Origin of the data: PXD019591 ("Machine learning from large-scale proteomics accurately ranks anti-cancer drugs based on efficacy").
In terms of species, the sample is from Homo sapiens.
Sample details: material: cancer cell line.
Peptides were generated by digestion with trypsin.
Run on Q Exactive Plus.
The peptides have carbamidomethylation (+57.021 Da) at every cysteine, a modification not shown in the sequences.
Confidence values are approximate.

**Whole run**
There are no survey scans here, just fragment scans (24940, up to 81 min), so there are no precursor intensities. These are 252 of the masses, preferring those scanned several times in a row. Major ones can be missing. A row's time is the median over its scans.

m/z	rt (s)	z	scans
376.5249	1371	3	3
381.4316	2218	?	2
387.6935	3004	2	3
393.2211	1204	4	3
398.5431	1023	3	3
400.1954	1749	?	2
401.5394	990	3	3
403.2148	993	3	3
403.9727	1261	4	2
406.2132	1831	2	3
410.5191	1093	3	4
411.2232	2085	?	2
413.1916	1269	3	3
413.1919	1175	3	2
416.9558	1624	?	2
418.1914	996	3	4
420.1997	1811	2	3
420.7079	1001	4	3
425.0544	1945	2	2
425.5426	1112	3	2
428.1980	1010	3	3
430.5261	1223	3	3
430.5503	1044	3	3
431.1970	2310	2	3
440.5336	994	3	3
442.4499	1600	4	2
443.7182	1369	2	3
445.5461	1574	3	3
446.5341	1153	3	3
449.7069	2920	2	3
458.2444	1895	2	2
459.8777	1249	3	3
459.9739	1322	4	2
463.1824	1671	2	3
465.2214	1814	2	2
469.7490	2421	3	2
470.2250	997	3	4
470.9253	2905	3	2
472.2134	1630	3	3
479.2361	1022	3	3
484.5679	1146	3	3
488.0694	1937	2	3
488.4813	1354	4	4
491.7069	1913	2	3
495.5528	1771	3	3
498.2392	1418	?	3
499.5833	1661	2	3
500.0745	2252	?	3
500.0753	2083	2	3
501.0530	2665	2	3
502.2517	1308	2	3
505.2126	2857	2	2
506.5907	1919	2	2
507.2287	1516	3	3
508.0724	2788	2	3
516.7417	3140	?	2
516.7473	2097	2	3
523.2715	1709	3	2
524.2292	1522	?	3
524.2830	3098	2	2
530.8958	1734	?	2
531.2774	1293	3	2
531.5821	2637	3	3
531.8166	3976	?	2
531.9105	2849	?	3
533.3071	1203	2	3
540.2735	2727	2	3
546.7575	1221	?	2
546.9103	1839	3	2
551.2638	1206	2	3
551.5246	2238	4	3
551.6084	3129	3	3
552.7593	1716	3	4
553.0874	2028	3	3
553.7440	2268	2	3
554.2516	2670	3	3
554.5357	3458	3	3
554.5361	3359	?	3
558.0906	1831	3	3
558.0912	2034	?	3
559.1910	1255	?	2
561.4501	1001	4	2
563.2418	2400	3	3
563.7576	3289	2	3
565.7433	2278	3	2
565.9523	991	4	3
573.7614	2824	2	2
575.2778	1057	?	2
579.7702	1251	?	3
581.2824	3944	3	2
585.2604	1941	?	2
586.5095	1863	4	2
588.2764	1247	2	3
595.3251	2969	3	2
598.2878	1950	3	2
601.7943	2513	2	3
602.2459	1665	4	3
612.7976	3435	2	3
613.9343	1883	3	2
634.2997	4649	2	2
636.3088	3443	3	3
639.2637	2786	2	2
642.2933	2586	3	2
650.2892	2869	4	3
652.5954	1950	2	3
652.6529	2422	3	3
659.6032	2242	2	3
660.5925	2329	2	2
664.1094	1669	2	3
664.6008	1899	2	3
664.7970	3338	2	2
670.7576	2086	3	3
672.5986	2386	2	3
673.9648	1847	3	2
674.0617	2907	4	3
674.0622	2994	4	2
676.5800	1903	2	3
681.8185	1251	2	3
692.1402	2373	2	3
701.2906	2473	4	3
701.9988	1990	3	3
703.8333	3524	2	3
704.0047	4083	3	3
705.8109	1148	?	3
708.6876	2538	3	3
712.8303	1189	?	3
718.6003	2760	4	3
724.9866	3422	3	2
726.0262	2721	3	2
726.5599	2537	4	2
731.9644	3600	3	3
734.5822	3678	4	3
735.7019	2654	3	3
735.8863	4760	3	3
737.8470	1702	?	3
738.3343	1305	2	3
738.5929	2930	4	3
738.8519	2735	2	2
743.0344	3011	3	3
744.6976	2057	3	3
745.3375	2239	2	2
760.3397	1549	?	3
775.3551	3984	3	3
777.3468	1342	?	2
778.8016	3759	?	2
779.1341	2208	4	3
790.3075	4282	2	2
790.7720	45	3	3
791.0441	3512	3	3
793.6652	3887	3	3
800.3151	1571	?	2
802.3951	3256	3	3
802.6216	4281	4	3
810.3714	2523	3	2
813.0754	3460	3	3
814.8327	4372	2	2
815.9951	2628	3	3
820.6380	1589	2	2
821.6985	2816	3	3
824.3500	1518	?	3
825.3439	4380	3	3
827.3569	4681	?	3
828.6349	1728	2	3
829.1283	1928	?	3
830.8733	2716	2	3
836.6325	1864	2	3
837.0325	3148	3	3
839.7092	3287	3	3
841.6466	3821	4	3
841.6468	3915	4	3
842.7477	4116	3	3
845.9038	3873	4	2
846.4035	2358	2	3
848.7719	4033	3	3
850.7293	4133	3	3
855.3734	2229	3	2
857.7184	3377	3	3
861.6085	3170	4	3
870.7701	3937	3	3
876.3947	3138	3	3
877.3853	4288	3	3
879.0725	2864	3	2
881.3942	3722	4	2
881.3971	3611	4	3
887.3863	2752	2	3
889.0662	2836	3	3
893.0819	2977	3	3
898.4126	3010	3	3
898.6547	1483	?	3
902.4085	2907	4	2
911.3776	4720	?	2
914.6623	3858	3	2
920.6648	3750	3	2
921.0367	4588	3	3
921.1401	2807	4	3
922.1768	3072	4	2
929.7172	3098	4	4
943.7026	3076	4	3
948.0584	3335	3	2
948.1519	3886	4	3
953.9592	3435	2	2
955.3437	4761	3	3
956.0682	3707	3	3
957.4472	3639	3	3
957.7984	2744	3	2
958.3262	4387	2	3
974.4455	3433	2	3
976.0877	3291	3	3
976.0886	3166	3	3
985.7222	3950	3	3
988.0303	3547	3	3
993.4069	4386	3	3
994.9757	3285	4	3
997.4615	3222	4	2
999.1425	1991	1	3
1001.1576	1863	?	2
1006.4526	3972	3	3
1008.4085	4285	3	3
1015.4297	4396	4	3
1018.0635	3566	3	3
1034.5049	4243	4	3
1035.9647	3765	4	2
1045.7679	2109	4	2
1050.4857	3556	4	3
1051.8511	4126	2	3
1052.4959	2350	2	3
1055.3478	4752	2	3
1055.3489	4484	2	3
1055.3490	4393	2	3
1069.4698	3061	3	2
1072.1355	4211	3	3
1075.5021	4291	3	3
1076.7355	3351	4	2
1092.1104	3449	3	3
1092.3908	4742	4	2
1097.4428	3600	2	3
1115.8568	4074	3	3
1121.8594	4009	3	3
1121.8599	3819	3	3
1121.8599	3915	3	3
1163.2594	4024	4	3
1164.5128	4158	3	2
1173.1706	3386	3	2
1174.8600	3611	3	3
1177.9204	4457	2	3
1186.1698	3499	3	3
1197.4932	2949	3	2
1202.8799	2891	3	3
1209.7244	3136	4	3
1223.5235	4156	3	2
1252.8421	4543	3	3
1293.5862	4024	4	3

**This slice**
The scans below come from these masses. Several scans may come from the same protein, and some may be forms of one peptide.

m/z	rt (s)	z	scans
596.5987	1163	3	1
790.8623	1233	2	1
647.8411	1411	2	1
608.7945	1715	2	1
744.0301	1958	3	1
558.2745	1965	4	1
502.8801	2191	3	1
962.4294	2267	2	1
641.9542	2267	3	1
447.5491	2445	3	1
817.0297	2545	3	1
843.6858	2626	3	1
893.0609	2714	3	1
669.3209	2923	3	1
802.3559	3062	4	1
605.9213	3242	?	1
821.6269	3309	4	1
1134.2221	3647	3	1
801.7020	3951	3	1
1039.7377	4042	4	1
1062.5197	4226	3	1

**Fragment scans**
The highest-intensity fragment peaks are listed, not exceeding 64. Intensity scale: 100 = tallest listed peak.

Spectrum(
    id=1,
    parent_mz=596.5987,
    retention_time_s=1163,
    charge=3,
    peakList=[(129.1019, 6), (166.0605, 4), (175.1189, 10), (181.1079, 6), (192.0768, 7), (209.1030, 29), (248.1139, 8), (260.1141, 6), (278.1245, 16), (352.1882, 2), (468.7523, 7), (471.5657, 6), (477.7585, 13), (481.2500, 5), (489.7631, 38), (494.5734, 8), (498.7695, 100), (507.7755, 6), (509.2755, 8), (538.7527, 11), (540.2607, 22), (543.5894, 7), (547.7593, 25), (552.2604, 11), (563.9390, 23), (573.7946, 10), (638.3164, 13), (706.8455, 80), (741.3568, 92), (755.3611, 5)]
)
Interpretation: AHS(ph)HEEASRPAATSTR
How sure: 0.90
Close rivals: none close
From: Signal-induced proliferation-associated protein 1 (SIPA1, Q96FS4)
Peak annotations: 175.1189: y1; 181.1079: a2; 209.1030: b2; 278.1245: b3-H3PO4; 352.1882: y7^2; 471.5657: y13^3; 509.2755: y10^2; 563.9390: p-H3PO4^3; 573.7946: y11^2; 638.3164: y12^2; 706.8455: y13^2; 741.3568: y14-H3PO4^2

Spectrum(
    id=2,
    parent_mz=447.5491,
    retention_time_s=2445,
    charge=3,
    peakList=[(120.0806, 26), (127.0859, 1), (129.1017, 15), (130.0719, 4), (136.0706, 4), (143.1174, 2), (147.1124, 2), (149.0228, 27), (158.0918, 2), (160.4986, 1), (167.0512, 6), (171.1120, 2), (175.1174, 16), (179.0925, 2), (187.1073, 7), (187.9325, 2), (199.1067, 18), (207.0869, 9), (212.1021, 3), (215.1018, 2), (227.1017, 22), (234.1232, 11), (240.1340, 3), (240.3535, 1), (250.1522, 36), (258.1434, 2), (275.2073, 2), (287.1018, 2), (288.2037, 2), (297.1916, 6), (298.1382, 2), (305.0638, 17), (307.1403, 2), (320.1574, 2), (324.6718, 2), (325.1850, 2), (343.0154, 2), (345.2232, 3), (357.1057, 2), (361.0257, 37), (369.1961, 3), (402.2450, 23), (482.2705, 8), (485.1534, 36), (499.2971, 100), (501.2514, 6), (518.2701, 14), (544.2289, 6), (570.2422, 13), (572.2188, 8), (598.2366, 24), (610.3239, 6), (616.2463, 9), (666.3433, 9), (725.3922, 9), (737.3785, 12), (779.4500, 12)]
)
Interpretation: HS(ph)PTLPEPGGLR
How sure: 0.99
Close rivals: none close
From: RNA-binding protein MEX3D (MEX3D, Q86XN8)
Peak annotations: 143.1174: int GL-CO; 158.0918: y1-NH3; 171.1120: int GL; 175.1174: y1; 199.1067: int PT; 207.0869: b2-H3PO4; 212.1021: int PGG; 227.1017: int PE; 250.1522: y5^2; 288.2037: y2; 305.0638: b2; 325.1850: int PGGL; 345.2232: y3; 402.2450: y4; 482.2705: y5-NH3; 485.1534: b4-H2O; 499.2971: y5; 518.2701: b5-H3PO4; 598.2366: b5-H2O; 610.3239: y6-H2O; 616.2463: b5; 725.3922: y7

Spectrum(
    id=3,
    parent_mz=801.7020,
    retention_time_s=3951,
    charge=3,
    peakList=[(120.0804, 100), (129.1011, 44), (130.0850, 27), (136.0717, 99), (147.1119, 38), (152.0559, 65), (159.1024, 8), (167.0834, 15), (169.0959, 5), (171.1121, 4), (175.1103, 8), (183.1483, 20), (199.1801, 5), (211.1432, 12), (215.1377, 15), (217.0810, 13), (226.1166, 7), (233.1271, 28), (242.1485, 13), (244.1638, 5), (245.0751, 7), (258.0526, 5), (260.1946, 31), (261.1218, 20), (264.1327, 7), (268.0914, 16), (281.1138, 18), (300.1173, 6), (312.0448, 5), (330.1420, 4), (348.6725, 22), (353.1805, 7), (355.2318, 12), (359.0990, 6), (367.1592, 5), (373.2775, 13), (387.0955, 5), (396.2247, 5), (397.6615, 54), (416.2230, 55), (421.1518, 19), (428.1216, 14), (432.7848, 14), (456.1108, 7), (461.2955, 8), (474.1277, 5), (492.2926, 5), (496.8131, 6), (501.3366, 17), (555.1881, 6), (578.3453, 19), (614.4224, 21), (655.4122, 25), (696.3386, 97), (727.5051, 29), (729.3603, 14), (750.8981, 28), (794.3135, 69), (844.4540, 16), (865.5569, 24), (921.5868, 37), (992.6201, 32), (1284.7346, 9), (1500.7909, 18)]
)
Interpretation: YPS(ph)CESVTDEYAGHLIQILK
How sure: 0.75
Close rivals: YPSCES(ph)VTDEYAGHLIQILK (0.20)
From: A-kinase anchor protein 11 (AKAP11, Q9UKA4)
Peak annotations, assuming the first: 129.1011: y1-H2O; 130.0850: y1-NH3; 147.1119: y1; 233.1271: a2; 260.1946: y2; 261.1218: b2; 330.1420: b3-H3PO4; 355.2318: int LIQ; 373.2775: y3; 428.1216: b3; 432.7848: y7^2; 461.2955: y8^2; 492.2926: int HLIQ; 496.8131: y9^2; 501.3366: y4; 578.3453: y10^2; 614.4224: y5; 727.5051: y6; 750.8981: y13^2; 921.5868: y8; 992.6201: y9; 1284.7346: y11; 1500.7909: y13

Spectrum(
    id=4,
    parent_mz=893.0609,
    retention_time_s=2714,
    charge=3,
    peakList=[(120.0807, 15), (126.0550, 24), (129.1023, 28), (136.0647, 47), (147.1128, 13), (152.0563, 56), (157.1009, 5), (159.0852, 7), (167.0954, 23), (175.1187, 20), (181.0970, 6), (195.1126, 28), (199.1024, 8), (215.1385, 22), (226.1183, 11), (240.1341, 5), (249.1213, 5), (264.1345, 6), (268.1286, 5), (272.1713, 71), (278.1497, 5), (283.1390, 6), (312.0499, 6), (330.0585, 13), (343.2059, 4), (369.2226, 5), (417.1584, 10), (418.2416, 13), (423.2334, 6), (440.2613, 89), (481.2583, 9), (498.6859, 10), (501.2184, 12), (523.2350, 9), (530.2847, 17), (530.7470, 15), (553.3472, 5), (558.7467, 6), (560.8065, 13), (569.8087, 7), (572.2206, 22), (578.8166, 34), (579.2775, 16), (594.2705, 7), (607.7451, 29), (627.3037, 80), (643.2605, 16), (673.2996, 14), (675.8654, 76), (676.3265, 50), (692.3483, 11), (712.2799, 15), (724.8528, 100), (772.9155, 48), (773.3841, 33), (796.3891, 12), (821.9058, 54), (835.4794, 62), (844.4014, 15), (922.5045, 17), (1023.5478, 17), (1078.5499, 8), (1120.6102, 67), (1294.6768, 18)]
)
Interpretation: AS(ph)PGHS(ph)PHYFAASSPTSPNALPPAR
How sure: 0.95
Close rivals: none close
From: Nuclear pore membrane glycoprotein 210 (NUP210, Q8TEM1)
Peak annotations: 120.0807: immonium F; 175.1187: y1; 283.1390: int PNA; 343.2059: y3; 417.1584: b8-H3PO4^2; 418.2416: y8^2; 423.2334: y4-NH3; 440.2613: y4; 498.6859: b9-H3PO4^2; 553.3472: y5; 560.8065: y11^2; 572.2206: b10-H3PO4^2; 607.7451: b11-H3PO4^2; 643.2605: b12-H3PO4^2; 835.4794: y8; 922.5045: y9; 1023.5478: y10; 1120.6102: y11; 1294.6768: y13

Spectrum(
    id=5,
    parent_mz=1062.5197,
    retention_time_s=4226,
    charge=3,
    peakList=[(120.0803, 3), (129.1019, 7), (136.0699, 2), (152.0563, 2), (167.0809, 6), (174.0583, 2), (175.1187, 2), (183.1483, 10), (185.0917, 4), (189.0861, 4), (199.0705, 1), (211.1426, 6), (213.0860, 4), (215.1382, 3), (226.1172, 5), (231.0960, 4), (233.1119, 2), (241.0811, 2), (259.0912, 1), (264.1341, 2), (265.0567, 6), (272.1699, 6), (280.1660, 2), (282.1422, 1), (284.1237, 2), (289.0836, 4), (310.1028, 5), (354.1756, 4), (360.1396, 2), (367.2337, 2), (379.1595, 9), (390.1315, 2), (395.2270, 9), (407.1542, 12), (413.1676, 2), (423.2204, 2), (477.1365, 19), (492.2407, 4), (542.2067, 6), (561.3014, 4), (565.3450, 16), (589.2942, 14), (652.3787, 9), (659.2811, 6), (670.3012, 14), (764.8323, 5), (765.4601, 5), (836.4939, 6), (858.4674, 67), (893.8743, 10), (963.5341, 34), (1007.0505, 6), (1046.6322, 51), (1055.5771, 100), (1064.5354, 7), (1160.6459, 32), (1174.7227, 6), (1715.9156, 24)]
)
Interpretation: (ac)-MDTPS(ph)PDPLPSPLPGEEEKPLALSPPVPR
How sure: 0.95
Close rivals: none close
From: Zinc finger protein 524 (ZNF524, Q96C55)
Peak annotations: 167.0809: int PS-H2O; 174.0583: b1; 175.1187: y1; 183.1483: int PL-CO; 185.0917: int PS; 211.1426: int PL; 213.0860: int PD; 231.0960: int EE-CO; 241.0811: int EE-H2O; 259.0912: int EE; 264.1341: int PSP-H2O; 265.0567: int PS(ph); 272.1699: y2; 282.1422: int PSP; 284.1237: int PGE; 289.0836: b2; 390.1315: b3; 395.2270: int PLPS; 413.1676: int PGEE; 423.2204: int PDPL; 477.1365: int PS(ph)PD; 542.2067: int PGEEE; 565.3450: y5; 652.3787: y6; 670.3012: int PGEEEK; 765.4601: y7; 836.4939: y8; 858.4674: y16^2; 963.5341: y18^2; 1007.0505: y19^2; 1046.6322: y10; 1055.5771: y20^2; 1160.6459: y22^2; 1174.7227: y11; 1715.9156: y16

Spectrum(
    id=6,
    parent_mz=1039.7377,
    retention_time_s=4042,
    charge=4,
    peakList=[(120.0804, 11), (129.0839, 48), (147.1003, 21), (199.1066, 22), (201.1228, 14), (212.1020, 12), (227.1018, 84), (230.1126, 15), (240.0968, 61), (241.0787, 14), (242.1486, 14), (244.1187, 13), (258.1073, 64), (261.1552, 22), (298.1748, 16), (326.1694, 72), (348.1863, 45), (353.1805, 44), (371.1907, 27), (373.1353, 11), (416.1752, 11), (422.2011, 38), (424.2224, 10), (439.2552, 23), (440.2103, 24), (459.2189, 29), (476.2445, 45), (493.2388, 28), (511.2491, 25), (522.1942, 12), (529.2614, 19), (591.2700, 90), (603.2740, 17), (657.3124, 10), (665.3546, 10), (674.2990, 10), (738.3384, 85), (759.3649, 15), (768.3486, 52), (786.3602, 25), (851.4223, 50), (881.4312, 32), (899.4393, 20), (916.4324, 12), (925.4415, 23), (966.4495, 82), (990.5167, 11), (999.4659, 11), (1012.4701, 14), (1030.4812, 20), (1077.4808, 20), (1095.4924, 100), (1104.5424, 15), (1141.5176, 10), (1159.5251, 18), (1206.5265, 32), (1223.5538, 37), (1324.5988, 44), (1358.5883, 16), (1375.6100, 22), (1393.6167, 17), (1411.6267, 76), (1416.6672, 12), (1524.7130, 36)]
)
Interpretation: EQLSAQELMESGLQIQKS(ph)PEPEVLSTQEDLFDQSNK
How sure: 0.95
Close rivals: none close
From: TP53-binding protein 1 (TP53BP1, Q12888)
Peak annotations: 120.0804: immonium F; 199.1066: int PE-CO; 201.1228: int LS; 227.1018: int PE; 230.1126: a2; 240.0968: b2-H2O; 241.0787: b2-NH3; 242.1486: int QL; 258.1073: b2; 261.1552: y2; 326.1694: int PEV; 348.1863: y3; 353.1805: b3-H2O; 371.1907: b3; 373.1353: int QED; 416.1752: int SAQE; 439.2552: int PEVL; 440.2103: b4-H2O; 459.2189: y4-NH3; 476.2445: y4; 511.2491: b5-H2O; 522.1942: int KS(ph)PE; 529.2614: b5; 591.2700: y5; 603.2740: y10-H2O^2; 657.3124: b6; 738.3384: y6; 768.3486: b7-H2O; 786.3602: b7; 851.4223: y7; 881.4312: b8-H2O; 899.4393: b8; 916.4324: y16-H2O^2; 925.4415: y16^2; 966.4495: y8; 1012.4701: b9-H2O; 1030.4812: b9; 1077.4808: y9-H2O; 1095.4924: y9; 1141.5176: b10-H2O; 1159.5251: b10; 1206.5265: y10-NH3; 1223.5538: y10; 1324.5988: y11; 1393.6167: y12-H2O; 1411.6267: y12; 1416.6672: b13; 1524.7130: y13

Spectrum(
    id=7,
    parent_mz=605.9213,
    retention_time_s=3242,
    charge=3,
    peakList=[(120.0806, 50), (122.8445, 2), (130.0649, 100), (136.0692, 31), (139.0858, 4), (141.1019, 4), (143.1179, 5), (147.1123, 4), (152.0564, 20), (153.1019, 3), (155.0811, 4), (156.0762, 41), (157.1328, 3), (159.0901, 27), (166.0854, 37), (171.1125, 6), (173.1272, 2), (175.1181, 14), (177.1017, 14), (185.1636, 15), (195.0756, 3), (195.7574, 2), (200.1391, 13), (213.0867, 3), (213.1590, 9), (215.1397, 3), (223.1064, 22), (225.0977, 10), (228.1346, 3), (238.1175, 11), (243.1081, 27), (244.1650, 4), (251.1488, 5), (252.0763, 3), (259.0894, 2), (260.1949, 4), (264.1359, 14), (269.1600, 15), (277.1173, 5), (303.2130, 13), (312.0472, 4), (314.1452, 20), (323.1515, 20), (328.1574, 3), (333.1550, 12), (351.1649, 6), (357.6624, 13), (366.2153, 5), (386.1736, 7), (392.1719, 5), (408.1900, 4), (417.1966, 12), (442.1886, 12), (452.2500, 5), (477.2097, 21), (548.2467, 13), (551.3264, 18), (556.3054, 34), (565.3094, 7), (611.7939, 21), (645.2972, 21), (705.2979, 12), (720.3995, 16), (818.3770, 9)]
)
Interpretation: KAS(ph)PPSGLWS(ph)PAYASH
How sure: 0.95
Close rivals: none close
From: Nuclear pore membrane glycoprotein 210 (NUP210, Q8TEM1)
Peak annotations: 156.0762: y1; 159.0901: immonium W; 200.1391: b2; 225.0977: y2-H2O; 243.1081: y2; 269.1600: b3-H3PO4; 314.1452: y3; 323.1515: y6^2; 357.6624: y7-H3PO4^2; 366.2153: b4-H3PO4; 452.2500: int PPSGL; 477.2097: y4; 548.2467: y5; 645.2972: y6; 705.2979: b7; 720.3995: b8-H3PO4; 818.3770: b8

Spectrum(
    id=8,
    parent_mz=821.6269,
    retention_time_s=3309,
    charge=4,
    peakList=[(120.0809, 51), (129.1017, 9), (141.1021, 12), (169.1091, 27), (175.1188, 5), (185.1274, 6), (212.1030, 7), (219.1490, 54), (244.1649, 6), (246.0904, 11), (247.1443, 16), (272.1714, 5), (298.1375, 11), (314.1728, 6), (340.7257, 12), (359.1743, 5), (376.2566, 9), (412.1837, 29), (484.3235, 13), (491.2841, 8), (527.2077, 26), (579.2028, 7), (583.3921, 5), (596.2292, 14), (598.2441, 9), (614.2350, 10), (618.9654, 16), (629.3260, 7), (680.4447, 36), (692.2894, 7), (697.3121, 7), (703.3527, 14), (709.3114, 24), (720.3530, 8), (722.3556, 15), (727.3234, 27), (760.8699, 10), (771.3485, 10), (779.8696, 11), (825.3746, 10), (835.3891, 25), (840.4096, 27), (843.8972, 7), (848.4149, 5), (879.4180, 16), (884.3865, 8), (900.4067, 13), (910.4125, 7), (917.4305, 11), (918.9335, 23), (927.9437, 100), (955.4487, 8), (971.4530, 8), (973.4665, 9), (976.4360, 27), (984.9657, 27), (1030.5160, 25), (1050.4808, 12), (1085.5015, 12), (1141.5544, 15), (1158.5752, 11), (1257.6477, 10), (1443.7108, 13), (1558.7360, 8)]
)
Interpretation: FVPAENDSILMNPAQDGEVQLS(ph)QNDDKTK
How sure: 0.99
Close rivals: none close
From: TP53-binding protein 1 (TP53BP1, Q12888)
Peak annotations: 120.0809: immonium F; 129.1017: y1-H2O; 212.1030: int NP; 219.1490: a2; 246.0904: int MN; 247.1443: b2; 359.1743: int LMN; 376.2566: y3; 412.1837: int PAEN; 491.2841: y4; 527.2077: int PAEND; 629.3260: y11-H3PO4^2; 720.3530: y6; 722.3556: y13-H3PO4^2; 771.3485: y13^2; 779.8696: y14-H3PO4^2; 843.8972: y15-H3PO4^2; 848.4149: y7; 879.4180: y16-H3PO4^2; 884.3865: y15-NH3^2; 917.4305: y8-H3PO4; 927.9437: y17-H3PO4^2; 955.4487: b9-H2O; 973.4665: b9; 984.9657: y18-H3PO4^2; 1030.5160: y9-H3PO4; 1050.4808: y19-H3PO4^2; 1158.5752: y10-H3PO4; 1257.6477: y11-H3PO4; 1443.7108: y13-H3PO4; 1558.7360: y14-H3PO4

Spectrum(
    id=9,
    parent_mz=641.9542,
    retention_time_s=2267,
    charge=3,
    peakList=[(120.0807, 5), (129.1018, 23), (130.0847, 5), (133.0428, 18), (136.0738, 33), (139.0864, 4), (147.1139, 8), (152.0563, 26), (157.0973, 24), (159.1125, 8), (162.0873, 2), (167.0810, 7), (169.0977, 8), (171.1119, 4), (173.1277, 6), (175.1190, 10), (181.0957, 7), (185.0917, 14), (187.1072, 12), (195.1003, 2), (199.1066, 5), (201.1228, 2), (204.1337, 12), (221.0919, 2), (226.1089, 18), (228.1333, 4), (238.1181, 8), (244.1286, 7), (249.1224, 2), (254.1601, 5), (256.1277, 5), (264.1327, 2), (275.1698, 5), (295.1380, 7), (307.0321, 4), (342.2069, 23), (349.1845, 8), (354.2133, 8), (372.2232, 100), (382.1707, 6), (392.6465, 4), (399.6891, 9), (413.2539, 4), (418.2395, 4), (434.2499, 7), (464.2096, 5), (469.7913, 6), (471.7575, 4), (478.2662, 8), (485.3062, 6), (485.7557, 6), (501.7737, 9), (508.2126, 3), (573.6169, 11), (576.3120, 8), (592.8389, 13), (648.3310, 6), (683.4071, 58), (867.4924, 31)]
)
Interpretation: VSSSS(ph)PQSGCPSPTIPAGK
How sure: 0.50
Close rivals: VSSSSPQS(ph)GCPSPTIPAGK (0.20); VSS(ph)SSPQSGCPSPTIPAGK (0.10); VSSS(ph)SPQSGCPSPTIPAGK (0.10)
From: Putative Polycomb group protein ASXL2 (ASXL2, Q76L83)
Peak annotations, assuming the first: 129.1018: y1-H2O; 130.0847: y1-NH3; 133.0428: immonium C(cam); 147.1139: y1; 157.0973: int PS-CO; 159.1125: a2; 167.0810: int PS-H2O; 169.0977: b2-H2O; 171.1119: int PT-CO; 181.0957: int PT-H2O; 185.0917: int PS; 187.1072: b2; 199.1066: int PT; 204.1337: y2; 256.1277: b3-H2O; 275.1698: y3; 342.2069: y7^2; 354.2133: y4-H2O; 372.2232: y4; 434.2499: y9^2; 485.3062: y5; 683.4071: y7; 867.4924: y9

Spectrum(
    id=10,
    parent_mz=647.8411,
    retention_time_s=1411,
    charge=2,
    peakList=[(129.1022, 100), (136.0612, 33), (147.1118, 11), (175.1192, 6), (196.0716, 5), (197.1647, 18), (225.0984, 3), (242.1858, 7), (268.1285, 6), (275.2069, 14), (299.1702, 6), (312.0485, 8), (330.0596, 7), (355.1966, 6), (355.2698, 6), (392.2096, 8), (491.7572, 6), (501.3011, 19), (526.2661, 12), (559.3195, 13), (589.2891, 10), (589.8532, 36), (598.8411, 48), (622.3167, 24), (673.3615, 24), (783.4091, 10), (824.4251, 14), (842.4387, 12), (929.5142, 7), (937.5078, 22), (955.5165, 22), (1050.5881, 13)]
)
Interpretation: KILGQSS(ph)PEKK
How sure: 0.75
Close rivals: KILGQS(ph)SPEKK (0.20)
From: AT-rich interactive domain-containing protein 4A (ARID4A, P29374)
Peak annotations, assuming the first: 129.1022: y1-H2O; 147.1118: y1; 242.1858: b2; 275.2069: y2; 355.2698: b3; 501.3011: y4; 842.4387: y8-H3PO4; 955.5165: y9-H3PO4; 1050.5881: b10-H3PO4

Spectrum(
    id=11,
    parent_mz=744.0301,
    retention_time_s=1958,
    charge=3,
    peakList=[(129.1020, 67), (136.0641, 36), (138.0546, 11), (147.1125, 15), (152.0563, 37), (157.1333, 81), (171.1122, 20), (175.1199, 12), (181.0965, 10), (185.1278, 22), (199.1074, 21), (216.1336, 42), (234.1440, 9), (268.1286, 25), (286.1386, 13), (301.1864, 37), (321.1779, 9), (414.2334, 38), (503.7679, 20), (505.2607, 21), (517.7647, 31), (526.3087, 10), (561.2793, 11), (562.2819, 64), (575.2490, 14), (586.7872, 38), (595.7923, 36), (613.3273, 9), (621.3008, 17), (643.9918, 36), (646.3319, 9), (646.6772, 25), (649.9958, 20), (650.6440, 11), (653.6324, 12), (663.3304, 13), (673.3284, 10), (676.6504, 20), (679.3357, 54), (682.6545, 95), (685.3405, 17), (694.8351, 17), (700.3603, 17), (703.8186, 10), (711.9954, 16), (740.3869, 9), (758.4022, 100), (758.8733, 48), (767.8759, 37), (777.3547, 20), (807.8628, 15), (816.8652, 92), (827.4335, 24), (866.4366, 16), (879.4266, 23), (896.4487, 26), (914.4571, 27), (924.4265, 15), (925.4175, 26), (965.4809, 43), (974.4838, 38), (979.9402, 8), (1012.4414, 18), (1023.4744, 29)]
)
Interpretation: ALPTSKPEGSLHSS(ph)PVGPSSSK
How sure: 0.90
Close rivals: ALPTSKPEGSLHS(ph)SPVGPSSSK (0.10)
From: Zinc finger CCCH domain-containing protein 4 (ZC3H4, Q9UPT8)
Peak annotations, assuming the first: 129.1020: y1-H2O; 147.1125: y1; 157.1333: a2; 171.1122: int PT-CO; 181.0965: int PT-H2O; 185.1278: b2; 199.1074: int PT; 216.1336: y2-H2O; 234.1440: y2; 268.1286: int PTS-H2O; 286.1386: int PTS; 321.1779: y3; 414.2334: int PTSK; 505.2607: y5; 562.2819: y6; 575.2490: y11^2; 621.3008: int PEGSLH; 682.6545: y20^3; 703.8186: y14^2; 740.3869: y8-H2O; 758.4022: y8; 767.8759: y16-H3PO4^2; 807.8628: y16-H2O^2; 816.8652: y16^2; 914.4571: y10-H3PO4; 924.4265: y18^2; 974.4838: y20-H3PO4^2; 1012.4414: y10; 1023.4744: y20^2

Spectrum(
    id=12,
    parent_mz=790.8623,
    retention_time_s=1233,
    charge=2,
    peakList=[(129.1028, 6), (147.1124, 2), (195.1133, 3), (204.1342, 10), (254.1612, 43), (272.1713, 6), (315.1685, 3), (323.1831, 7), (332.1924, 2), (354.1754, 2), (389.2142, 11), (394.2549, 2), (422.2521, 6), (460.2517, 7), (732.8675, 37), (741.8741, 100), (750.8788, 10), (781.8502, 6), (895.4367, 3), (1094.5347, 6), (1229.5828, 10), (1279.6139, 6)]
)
Interpretation: RPS(ph)VGSQSNQAGQGK
How sure: 0.80
Close rivals: RPSVGS(ph)QSNQAGQGK (0.10); RPSVGSQS(ph)NQAGQGK (0.05)
From: Histone lysine demethylase PHF8 (PHF8, Q9UPP1)
Peak annotations, assuming the first: 129.1028: y1-H2O; 147.1124: y1; 204.1342: y2; 254.1612: b2; 315.1685: y3-NH3; 323.1831: b3-H3PO4; 332.1924: y3; 389.2142: y4; 422.2521: b4-H3PO4; 460.2517: y5; 741.8741: p-H3PO4^2; 781.8502: p-H2O^2; 895.4367: b9-H3PO4; 1094.5347: b11-H3PO4; 1229.5828: y13-H3PO4; 1279.6139: b13-H3PO4

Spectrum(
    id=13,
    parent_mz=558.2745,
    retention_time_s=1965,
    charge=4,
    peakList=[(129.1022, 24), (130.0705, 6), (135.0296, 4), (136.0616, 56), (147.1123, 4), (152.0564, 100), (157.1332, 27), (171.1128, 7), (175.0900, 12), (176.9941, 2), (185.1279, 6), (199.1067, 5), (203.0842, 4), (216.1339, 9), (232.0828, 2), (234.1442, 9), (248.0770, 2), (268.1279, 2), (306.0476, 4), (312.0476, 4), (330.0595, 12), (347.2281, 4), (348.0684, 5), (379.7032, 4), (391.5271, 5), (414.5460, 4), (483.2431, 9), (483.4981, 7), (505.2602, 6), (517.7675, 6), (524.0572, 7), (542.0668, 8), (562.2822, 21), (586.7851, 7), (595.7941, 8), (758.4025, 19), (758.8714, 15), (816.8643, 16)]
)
The same neutral mass as scan 11, in a different charge state and at about the same time. Recurring here: that scan's b2, y1, y2, y5, y6, y8 and y16^2.
Interpretation: ALPTSKPEGSLHSS(ph)PVGPSSSK
How sure: 0.60
Close rivals: ALPTSKPEGSLHS(ph)SPVGPSSSK (0.15); ALPTSKPEGS(ph)LHSSPVGPSSSK (0.15)
From: Zinc finger CCCH domain-containing protein 4 (ZC3H4, Q9UPT8)
Peak annotations, assuming the first: 129.1022: y1-H2O; 147.1123: y1; 157.1332: a2; 185.1279: b2; 216.1339: y2-H2O; 234.1442: y2; 379.7032: y8^2; 505.2602: y5; 562.2822: y6; 758.4025: y8; 816.8643: y16^2

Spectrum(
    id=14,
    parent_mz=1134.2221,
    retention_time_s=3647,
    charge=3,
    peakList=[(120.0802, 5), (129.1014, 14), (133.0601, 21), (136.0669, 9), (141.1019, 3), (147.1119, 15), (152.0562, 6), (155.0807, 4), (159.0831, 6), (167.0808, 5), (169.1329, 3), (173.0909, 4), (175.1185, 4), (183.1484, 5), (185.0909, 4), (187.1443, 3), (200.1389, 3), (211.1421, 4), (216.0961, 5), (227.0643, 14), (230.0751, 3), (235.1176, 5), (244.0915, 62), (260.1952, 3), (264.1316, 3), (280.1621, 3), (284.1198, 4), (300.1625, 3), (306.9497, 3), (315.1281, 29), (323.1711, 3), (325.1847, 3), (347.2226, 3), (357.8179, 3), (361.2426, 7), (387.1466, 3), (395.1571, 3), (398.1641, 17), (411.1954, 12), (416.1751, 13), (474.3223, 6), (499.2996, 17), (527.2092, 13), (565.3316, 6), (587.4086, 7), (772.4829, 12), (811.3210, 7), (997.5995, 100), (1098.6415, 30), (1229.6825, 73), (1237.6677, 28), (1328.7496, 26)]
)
Interpretation: DQATENTS(ph)PLNTPHTSANLVMTPQGQLLTLK
How sure: 0.75
Close rivals: DQATENT(ph)SPLNTPHTSANLVMTPQGQLLTLK (0.10)
From: MAX gene-associated protein (MGA, Q8IWI9)
Peak annotations, assuming the first: 129.1014: y1-H2O; 147.1119: y1; 155.0807: int AT-H2O; 173.0909: int AT; 183.1484: int PL-CO; 211.1421: int PL; 216.0961: a2; 227.0643: b2-NH3; 235.1176: int PH; 244.0915: b2; 260.1952: y2; 315.1281: b3; 325.1847: int PLN; 361.2426: y3; 398.1641: b4-H2O; 411.1954: int PQGQ; 416.1751: b4; 474.3223: y4; 499.2996: y9^2; 527.2092: b5-H2O; 587.4086: y5; 772.4829: y7; 997.5995: y9; 1098.6415: y10; 1229.6825: y11; 1237.6677: y23^2; 1328.7496: y12

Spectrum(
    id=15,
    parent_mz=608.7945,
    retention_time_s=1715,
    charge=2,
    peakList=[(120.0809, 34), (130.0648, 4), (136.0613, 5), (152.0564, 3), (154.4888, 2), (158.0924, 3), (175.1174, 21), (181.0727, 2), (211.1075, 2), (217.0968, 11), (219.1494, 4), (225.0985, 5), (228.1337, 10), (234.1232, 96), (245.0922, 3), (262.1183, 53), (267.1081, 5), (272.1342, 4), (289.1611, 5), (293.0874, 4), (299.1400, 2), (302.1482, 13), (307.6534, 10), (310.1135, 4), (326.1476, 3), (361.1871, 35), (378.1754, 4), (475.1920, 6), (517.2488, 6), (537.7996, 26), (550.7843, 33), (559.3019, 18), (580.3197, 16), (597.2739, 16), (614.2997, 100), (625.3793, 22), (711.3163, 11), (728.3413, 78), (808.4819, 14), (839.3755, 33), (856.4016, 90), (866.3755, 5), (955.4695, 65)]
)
Interpretation: NFVQNPNNNR
How sure: 0.99
Close rivals: none close
From: Tetratricopeptide repeat protein 1 (TTC1, Q99614)
Peak annotations: 120.0809: immonium F; 158.0924: y1-NH3; 175.1174: y1; 228.1337: int VQ; 234.1232: a2; 245.0922: b2-NH3; 262.1183: b2; 272.1342: y2-NH3; 289.1611: y2; 299.1400: y5-NH3^2; 307.6534: y5^2; 326.1476: int NPN; 361.1871: b3; 517.2488: y4; 597.2739: y5-NH3; 614.2997: y5; 711.3163: y6-NH3; 728.3413: y6; 839.3755: y7-NH3; 856.4016: y7; 955.4695: y8

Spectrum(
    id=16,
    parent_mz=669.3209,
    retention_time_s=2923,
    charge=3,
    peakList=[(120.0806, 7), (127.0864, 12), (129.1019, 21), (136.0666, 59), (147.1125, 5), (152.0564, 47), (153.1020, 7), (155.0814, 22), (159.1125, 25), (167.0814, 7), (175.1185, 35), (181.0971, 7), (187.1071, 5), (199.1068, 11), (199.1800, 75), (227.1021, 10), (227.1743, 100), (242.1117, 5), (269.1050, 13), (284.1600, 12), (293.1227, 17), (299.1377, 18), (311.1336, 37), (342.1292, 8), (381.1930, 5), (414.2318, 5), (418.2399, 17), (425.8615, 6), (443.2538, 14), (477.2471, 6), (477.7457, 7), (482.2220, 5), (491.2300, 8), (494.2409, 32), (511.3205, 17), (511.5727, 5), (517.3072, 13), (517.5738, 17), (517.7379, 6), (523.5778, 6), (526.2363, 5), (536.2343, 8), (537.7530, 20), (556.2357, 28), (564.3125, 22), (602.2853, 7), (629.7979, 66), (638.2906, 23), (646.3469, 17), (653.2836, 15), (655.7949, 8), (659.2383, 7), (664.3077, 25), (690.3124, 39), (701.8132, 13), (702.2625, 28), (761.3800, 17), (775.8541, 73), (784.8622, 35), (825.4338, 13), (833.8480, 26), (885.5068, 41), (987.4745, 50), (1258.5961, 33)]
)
Interpretation: LLLPGSS(ph)PSSPEDEVKDR
How sure: 0.98
Close rivals: none close
From: Protein furry homolog (FRY, Q5TBA9)
Peak annotations: 127.0864: int PG-CO; 155.0814: int PG; 175.1185: y1; 199.1068: int PE-CO; 199.1800: a2; 227.1021: int PE; 227.1743: b2; 242.1117: int PGS; 342.1292: int PED; 381.1930: y6^2; 418.2399: y3; 494.2409: y8^2; 517.3072: y4; 537.7530: y9^2; 556.2357: y15^3; 629.7979: y11^2; 646.3469: y5; 664.3077: y12-H3PO4^2; 761.3800: y6; 784.8622: y15-H3PO4^2; 833.8480: y15^2; 987.4745: y8; 1258.5961: y11

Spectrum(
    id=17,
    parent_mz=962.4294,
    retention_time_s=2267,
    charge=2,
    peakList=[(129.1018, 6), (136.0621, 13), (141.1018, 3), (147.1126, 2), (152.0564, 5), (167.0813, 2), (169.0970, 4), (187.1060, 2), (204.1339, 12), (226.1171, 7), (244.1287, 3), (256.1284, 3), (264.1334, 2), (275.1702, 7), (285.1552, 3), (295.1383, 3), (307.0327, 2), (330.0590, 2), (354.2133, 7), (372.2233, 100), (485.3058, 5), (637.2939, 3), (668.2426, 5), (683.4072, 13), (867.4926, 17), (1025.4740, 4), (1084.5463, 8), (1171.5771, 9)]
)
Interpretation: VSSSS(ph)PQSGCPSPTIPAGK
How sure: 0.55
Close rivals: VSS(ph)SSPQSGCPSPTIPAGK (0.15); VS(ph)SSSPQSGCPSPTIPAGK (0.15); VSSS(ph)SPQSGCPSPTIPAGK (0.10)
From: Putative Polycomb group protein ASXL2 (ASXL2, Q76L83)
Peak annotations, assuming the first: 129.1018: y1-H2O; 147.1126: y1; 169.0970: b2-H2O; 187.1060: b2; 204.1339: y2; 226.1171: int PQ; 256.1284: b3-H2O; 275.1702: y3; 354.2133: y4-H2O; 372.2233: y4; 485.3058: y5; 683.4072: y7; 867.4926: y9; 1084.5463: y11; 1171.5771: y12

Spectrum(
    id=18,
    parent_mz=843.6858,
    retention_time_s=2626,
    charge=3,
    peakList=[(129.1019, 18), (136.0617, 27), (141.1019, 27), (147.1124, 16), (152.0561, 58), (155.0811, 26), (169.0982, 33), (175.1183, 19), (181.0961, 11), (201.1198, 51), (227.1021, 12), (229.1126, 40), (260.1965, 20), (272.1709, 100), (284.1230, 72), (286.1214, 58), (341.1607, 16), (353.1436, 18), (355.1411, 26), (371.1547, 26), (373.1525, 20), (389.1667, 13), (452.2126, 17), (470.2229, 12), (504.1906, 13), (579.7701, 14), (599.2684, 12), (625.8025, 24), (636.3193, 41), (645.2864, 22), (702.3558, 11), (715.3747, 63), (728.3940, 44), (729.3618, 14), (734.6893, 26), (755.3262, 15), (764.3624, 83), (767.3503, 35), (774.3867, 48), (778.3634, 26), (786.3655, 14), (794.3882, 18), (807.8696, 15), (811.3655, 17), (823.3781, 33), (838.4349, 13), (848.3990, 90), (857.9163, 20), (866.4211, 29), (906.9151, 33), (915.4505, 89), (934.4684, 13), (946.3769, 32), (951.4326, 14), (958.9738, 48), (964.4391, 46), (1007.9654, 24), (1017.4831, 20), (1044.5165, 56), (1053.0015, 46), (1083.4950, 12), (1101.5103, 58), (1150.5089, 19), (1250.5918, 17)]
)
Interpretation: MPGMSPANPSLHS(ph)PVPDASHS(ph)PR
How sure: 0.65
Close rivals: MPGMSPANPSLHS(ph)PVPDAS(ph)HSPR (0.25)
From: Mediator of RNA polymerase II transcription subunit 14 (MED14, O60244)
Peak annotations, assuming the first: 175.1183: y1; 272.1709: y2; 284.1230: int PDA; 286.1214: b3; 371.1547: int PDAS; 373.1525: int PGMS; 504.1906: b5; 636.3193: y6-H3PO4; 645.2864: b13-H3PO4^2; 823.3781: y15-H3PO4^2; 848.3990: y8-H3PO4; 946.3769: y8; 964.4391: y18-H3PO4^2; 1007.9654: y19-H3PO4^2; 1044.5165: y10-H3PO4; 1083.4950: b11; 1150.5089: y22-H3PO4^2

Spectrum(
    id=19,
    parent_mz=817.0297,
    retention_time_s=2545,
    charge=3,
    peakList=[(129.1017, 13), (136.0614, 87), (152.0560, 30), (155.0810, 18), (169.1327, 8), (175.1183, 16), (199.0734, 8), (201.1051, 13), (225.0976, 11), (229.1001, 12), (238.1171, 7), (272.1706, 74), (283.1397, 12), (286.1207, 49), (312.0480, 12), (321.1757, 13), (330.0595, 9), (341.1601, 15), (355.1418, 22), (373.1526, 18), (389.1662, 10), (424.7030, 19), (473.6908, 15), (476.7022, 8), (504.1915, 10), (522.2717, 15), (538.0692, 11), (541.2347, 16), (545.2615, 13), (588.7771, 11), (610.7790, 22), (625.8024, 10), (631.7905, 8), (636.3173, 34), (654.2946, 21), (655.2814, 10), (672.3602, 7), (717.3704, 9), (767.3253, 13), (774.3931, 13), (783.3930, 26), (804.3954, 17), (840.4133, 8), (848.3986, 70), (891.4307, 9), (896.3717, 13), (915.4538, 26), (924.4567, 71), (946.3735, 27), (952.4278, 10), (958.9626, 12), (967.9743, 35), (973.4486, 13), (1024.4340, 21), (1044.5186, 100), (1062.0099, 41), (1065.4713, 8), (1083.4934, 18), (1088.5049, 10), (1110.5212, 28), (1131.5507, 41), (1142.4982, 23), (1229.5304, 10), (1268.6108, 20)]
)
Interpretation: MPGMSPANPSLHSPVPDASHS(ph)PR
How sure: 0.80
Close rivals: MPGMSPANPSLHSPVPDAS(ph)HSPR (0.20)
From: Mediator of RNA polymerase II transcription subunit 14 (MED14, O60244)
Peak annotations, assuming the first: 155.0810: int PG; 175.1183: y1; 201.1051: a2; 225.0976: int HS; 229.1001: b2; 272.1706: y2; 283.1397: int PAN; 286.1207: b3; 373.1526: int PGMS; 424.7030: y8-H3PO4^2; 473.6908: y8^2; 504.1915: b5; 610.7790: b12^2; 636.3173: y6-H3PO4; 654.2946: b13^2; 783.3930: y15-H3PO4^2; 840.4133: y16-H3PO4^2; 848.3986: y8-H3PO4; 924.4567: y18-H3PO4^2; 946.3735: y8; 967.9743: y19-H3PO4^2; 973.4486: y18^2; 1044.5186: y10-H3PO4; 1062.0099: y21-H3PO4^2; 1083.4934: b11; 1110.5212: y22-H3PO4^2; 1131.5507: y11-H3PO4; 1142.4982: y10; 1229.5304: y11; 1268.6108: y12-H3PO4

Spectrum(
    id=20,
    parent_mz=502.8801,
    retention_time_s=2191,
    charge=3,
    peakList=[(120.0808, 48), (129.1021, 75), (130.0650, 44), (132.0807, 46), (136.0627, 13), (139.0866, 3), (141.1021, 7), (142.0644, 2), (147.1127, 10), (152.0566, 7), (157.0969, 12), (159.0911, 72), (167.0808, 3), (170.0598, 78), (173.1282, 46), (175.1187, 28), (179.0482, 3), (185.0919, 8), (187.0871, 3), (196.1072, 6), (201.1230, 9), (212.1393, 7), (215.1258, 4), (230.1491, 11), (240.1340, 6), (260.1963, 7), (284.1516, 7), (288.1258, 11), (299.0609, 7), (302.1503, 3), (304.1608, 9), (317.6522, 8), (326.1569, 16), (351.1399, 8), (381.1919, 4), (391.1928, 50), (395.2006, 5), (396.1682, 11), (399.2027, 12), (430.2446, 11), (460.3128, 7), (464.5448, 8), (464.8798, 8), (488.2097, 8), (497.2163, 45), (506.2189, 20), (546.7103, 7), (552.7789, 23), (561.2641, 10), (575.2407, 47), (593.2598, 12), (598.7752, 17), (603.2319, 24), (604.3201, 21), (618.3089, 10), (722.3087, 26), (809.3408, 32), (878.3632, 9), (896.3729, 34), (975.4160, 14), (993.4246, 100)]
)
Interpretation: WTKPSSFS(ph)DSER
How sure: 0.98
Close rivals: none close
From: LEM domain-containing protein 2 (LEMD2, Q8NC56)
Peak annotations: 120.0808: immonium F; 157.0969: int PS-CO; 159.0911: immonium W; 167.0808: int PS-H2O; 175.1187: y1; 185.0919: int PS; 212.1393: int TK-H2O; 230.1491: int TK; 288.1258: y5-H3PO4^2; 304.1608: y2; 391.1928: y3; 399.2027: b3-NH3; 488.2097: y4-H2O; 497.2163: y9-H3PO4^2; 506.2189: y4; 561.2641: y10-H3PO4^2; 575.2407: y5-H3PO4; 722.3087: y6-H3PO4; 809.3408: y7-H3PO4; 896.3729: y8-H3PO4; 993.4246: y9-H3PO4

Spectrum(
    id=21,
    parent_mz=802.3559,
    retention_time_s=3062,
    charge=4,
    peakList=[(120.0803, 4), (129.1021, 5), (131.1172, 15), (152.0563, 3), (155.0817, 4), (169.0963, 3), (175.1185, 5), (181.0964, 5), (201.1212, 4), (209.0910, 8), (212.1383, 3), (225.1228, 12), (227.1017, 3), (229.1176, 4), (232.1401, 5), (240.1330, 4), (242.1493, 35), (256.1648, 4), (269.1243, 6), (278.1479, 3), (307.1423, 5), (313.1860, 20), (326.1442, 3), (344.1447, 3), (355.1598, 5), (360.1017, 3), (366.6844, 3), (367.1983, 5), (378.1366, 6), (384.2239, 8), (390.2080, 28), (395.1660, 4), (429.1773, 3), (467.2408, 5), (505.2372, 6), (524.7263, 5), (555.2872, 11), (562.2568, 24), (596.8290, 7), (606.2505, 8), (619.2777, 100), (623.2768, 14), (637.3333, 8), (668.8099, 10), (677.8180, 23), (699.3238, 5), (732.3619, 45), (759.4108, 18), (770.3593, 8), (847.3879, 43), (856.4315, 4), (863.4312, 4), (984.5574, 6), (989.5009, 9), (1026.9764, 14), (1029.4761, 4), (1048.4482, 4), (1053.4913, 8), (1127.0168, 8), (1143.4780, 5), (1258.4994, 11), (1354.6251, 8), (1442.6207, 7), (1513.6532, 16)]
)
Interpretation: LQAALDDEEAGGRPAMEPGNGS(ph)LDLGGDSAGR
How sure: 0.90
Close rivals: none close
From: Heterogeneous nuclear ribonucleoprotein U (HNRNPU, Q00839)
Peak annotations: 155.0817: int PG; 169.0963: int PA; 175.1185: y1; 201.1212: int LD-CO; 209.0910: int EP-H2O; 225.1228: b2-NH3; 227.1017: int EP; 229.1176: int LD; 232.1401: y2; 242.1493: b2; 256.1648: int AAL; 269.1243: int PGN; 313.1860: b3; 326.1442: int PGNG; 344.1447: int LDD; 360.1017: int DDE; 366.6844: y8^2; 367.1983: b4-NH3; 384.2239: b4; 390.2080: y4; 429.1773: int PAME; 505.2372: y5; 562.2568: y6; 619.2777: y7; 677.8180: y15-H3PO4^2; 732.3619: y8; 847.3879: y9; 1026.9764: y22-H3PO4^2; 1127.0168: y24-H3PO4^2; 1354.6251: y15-H3PO4

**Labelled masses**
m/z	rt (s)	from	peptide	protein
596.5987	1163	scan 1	AHS(ph)HEEASRPAATSTR	SIPA1
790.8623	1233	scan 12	RPS(ph)VGSQSNQAGQGK (site uncertain)	PHF8
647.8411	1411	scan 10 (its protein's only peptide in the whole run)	KILGQSS(ph)PEKK (site uncertain)	ARID4A (rests on one peptide)
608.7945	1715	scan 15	NFVQNPNNNR	TTC1
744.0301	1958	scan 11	ALPTSKPEGSLHSS(ph)PVGPSSSK (site uncertain)	ZC3H4
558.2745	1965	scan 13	ALPTSKPEGSLHSS(ph)PVGPSSSK (site uncertain)	ZC3H4
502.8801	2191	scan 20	WTKPSSFS(ph)DSER	LEMD2
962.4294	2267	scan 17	VSSSS(ph)PQSGCPSPTIPAGK (site uncertain)	ASXL2
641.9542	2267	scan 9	VSSSS(ph)PQSGCPSPTIPAGK (site uncertain)	ASXL2
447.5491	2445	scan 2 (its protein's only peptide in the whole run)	HS(ph)PTLPEPGGLR	MEX3D (rests on one peptide)
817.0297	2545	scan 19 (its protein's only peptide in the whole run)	MPGMSPANPSLHSPVPDASHS(ph)PR (site uncertain)	MED14 (rests on one peptide)
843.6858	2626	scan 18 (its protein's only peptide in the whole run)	MPGMSPANPSLHS(ph)PVPDASHS(ph)PR (site uncertain)	MED14 (rests on one peptide)
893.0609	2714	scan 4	AS(ph)PGHS(ph)PHYFAASSPTSPNALPPAR	NUP210
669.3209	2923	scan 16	LLLPGSS(ph)PSSPEDEVKDR	FRY
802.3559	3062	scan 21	LQAALDDEEAGGRPAMEPGNGS(ph)LDLGGDSAGR	HNRNPU
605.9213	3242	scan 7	KAS(ph)PPSGLWS(ph)PAYASH	NUP210
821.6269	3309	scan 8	FVPAENDSILMNPAQDGEVQLS(ph)QNDDKTK	TP53BP1
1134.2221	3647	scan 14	DQATENTS(ph)PLNTPHTSANLVMTPQGQLLTLK (site uncertain)	MGA
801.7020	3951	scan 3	YPS(ph)CESVTDEYAGHLIQILK (site uncertain)	AKAP11
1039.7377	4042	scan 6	EQLSAQELMESGLQIQKS(ph)PEPEVLSTQEDLFDQSNK	TP53BP1
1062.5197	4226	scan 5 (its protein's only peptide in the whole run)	(ac)-MDTPS(ph)PDPLPSPLPGEEEKPLALSPPVPR	ZNF524 (rests on one peptide)

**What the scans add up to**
- Scans 4 and 7: 2 peptides of Nuclear pore membrane glycoprotein 210 (NUP210, Q8TEM1). These scans cover residues 1847-1887 of its 1887 residues.
- Scans 6 and 8: 2 peptides of TP53-binding protein 1 (TP53BP1, Q12888). These scans cover residues 277-312 and 559-587 of its 1972 residues.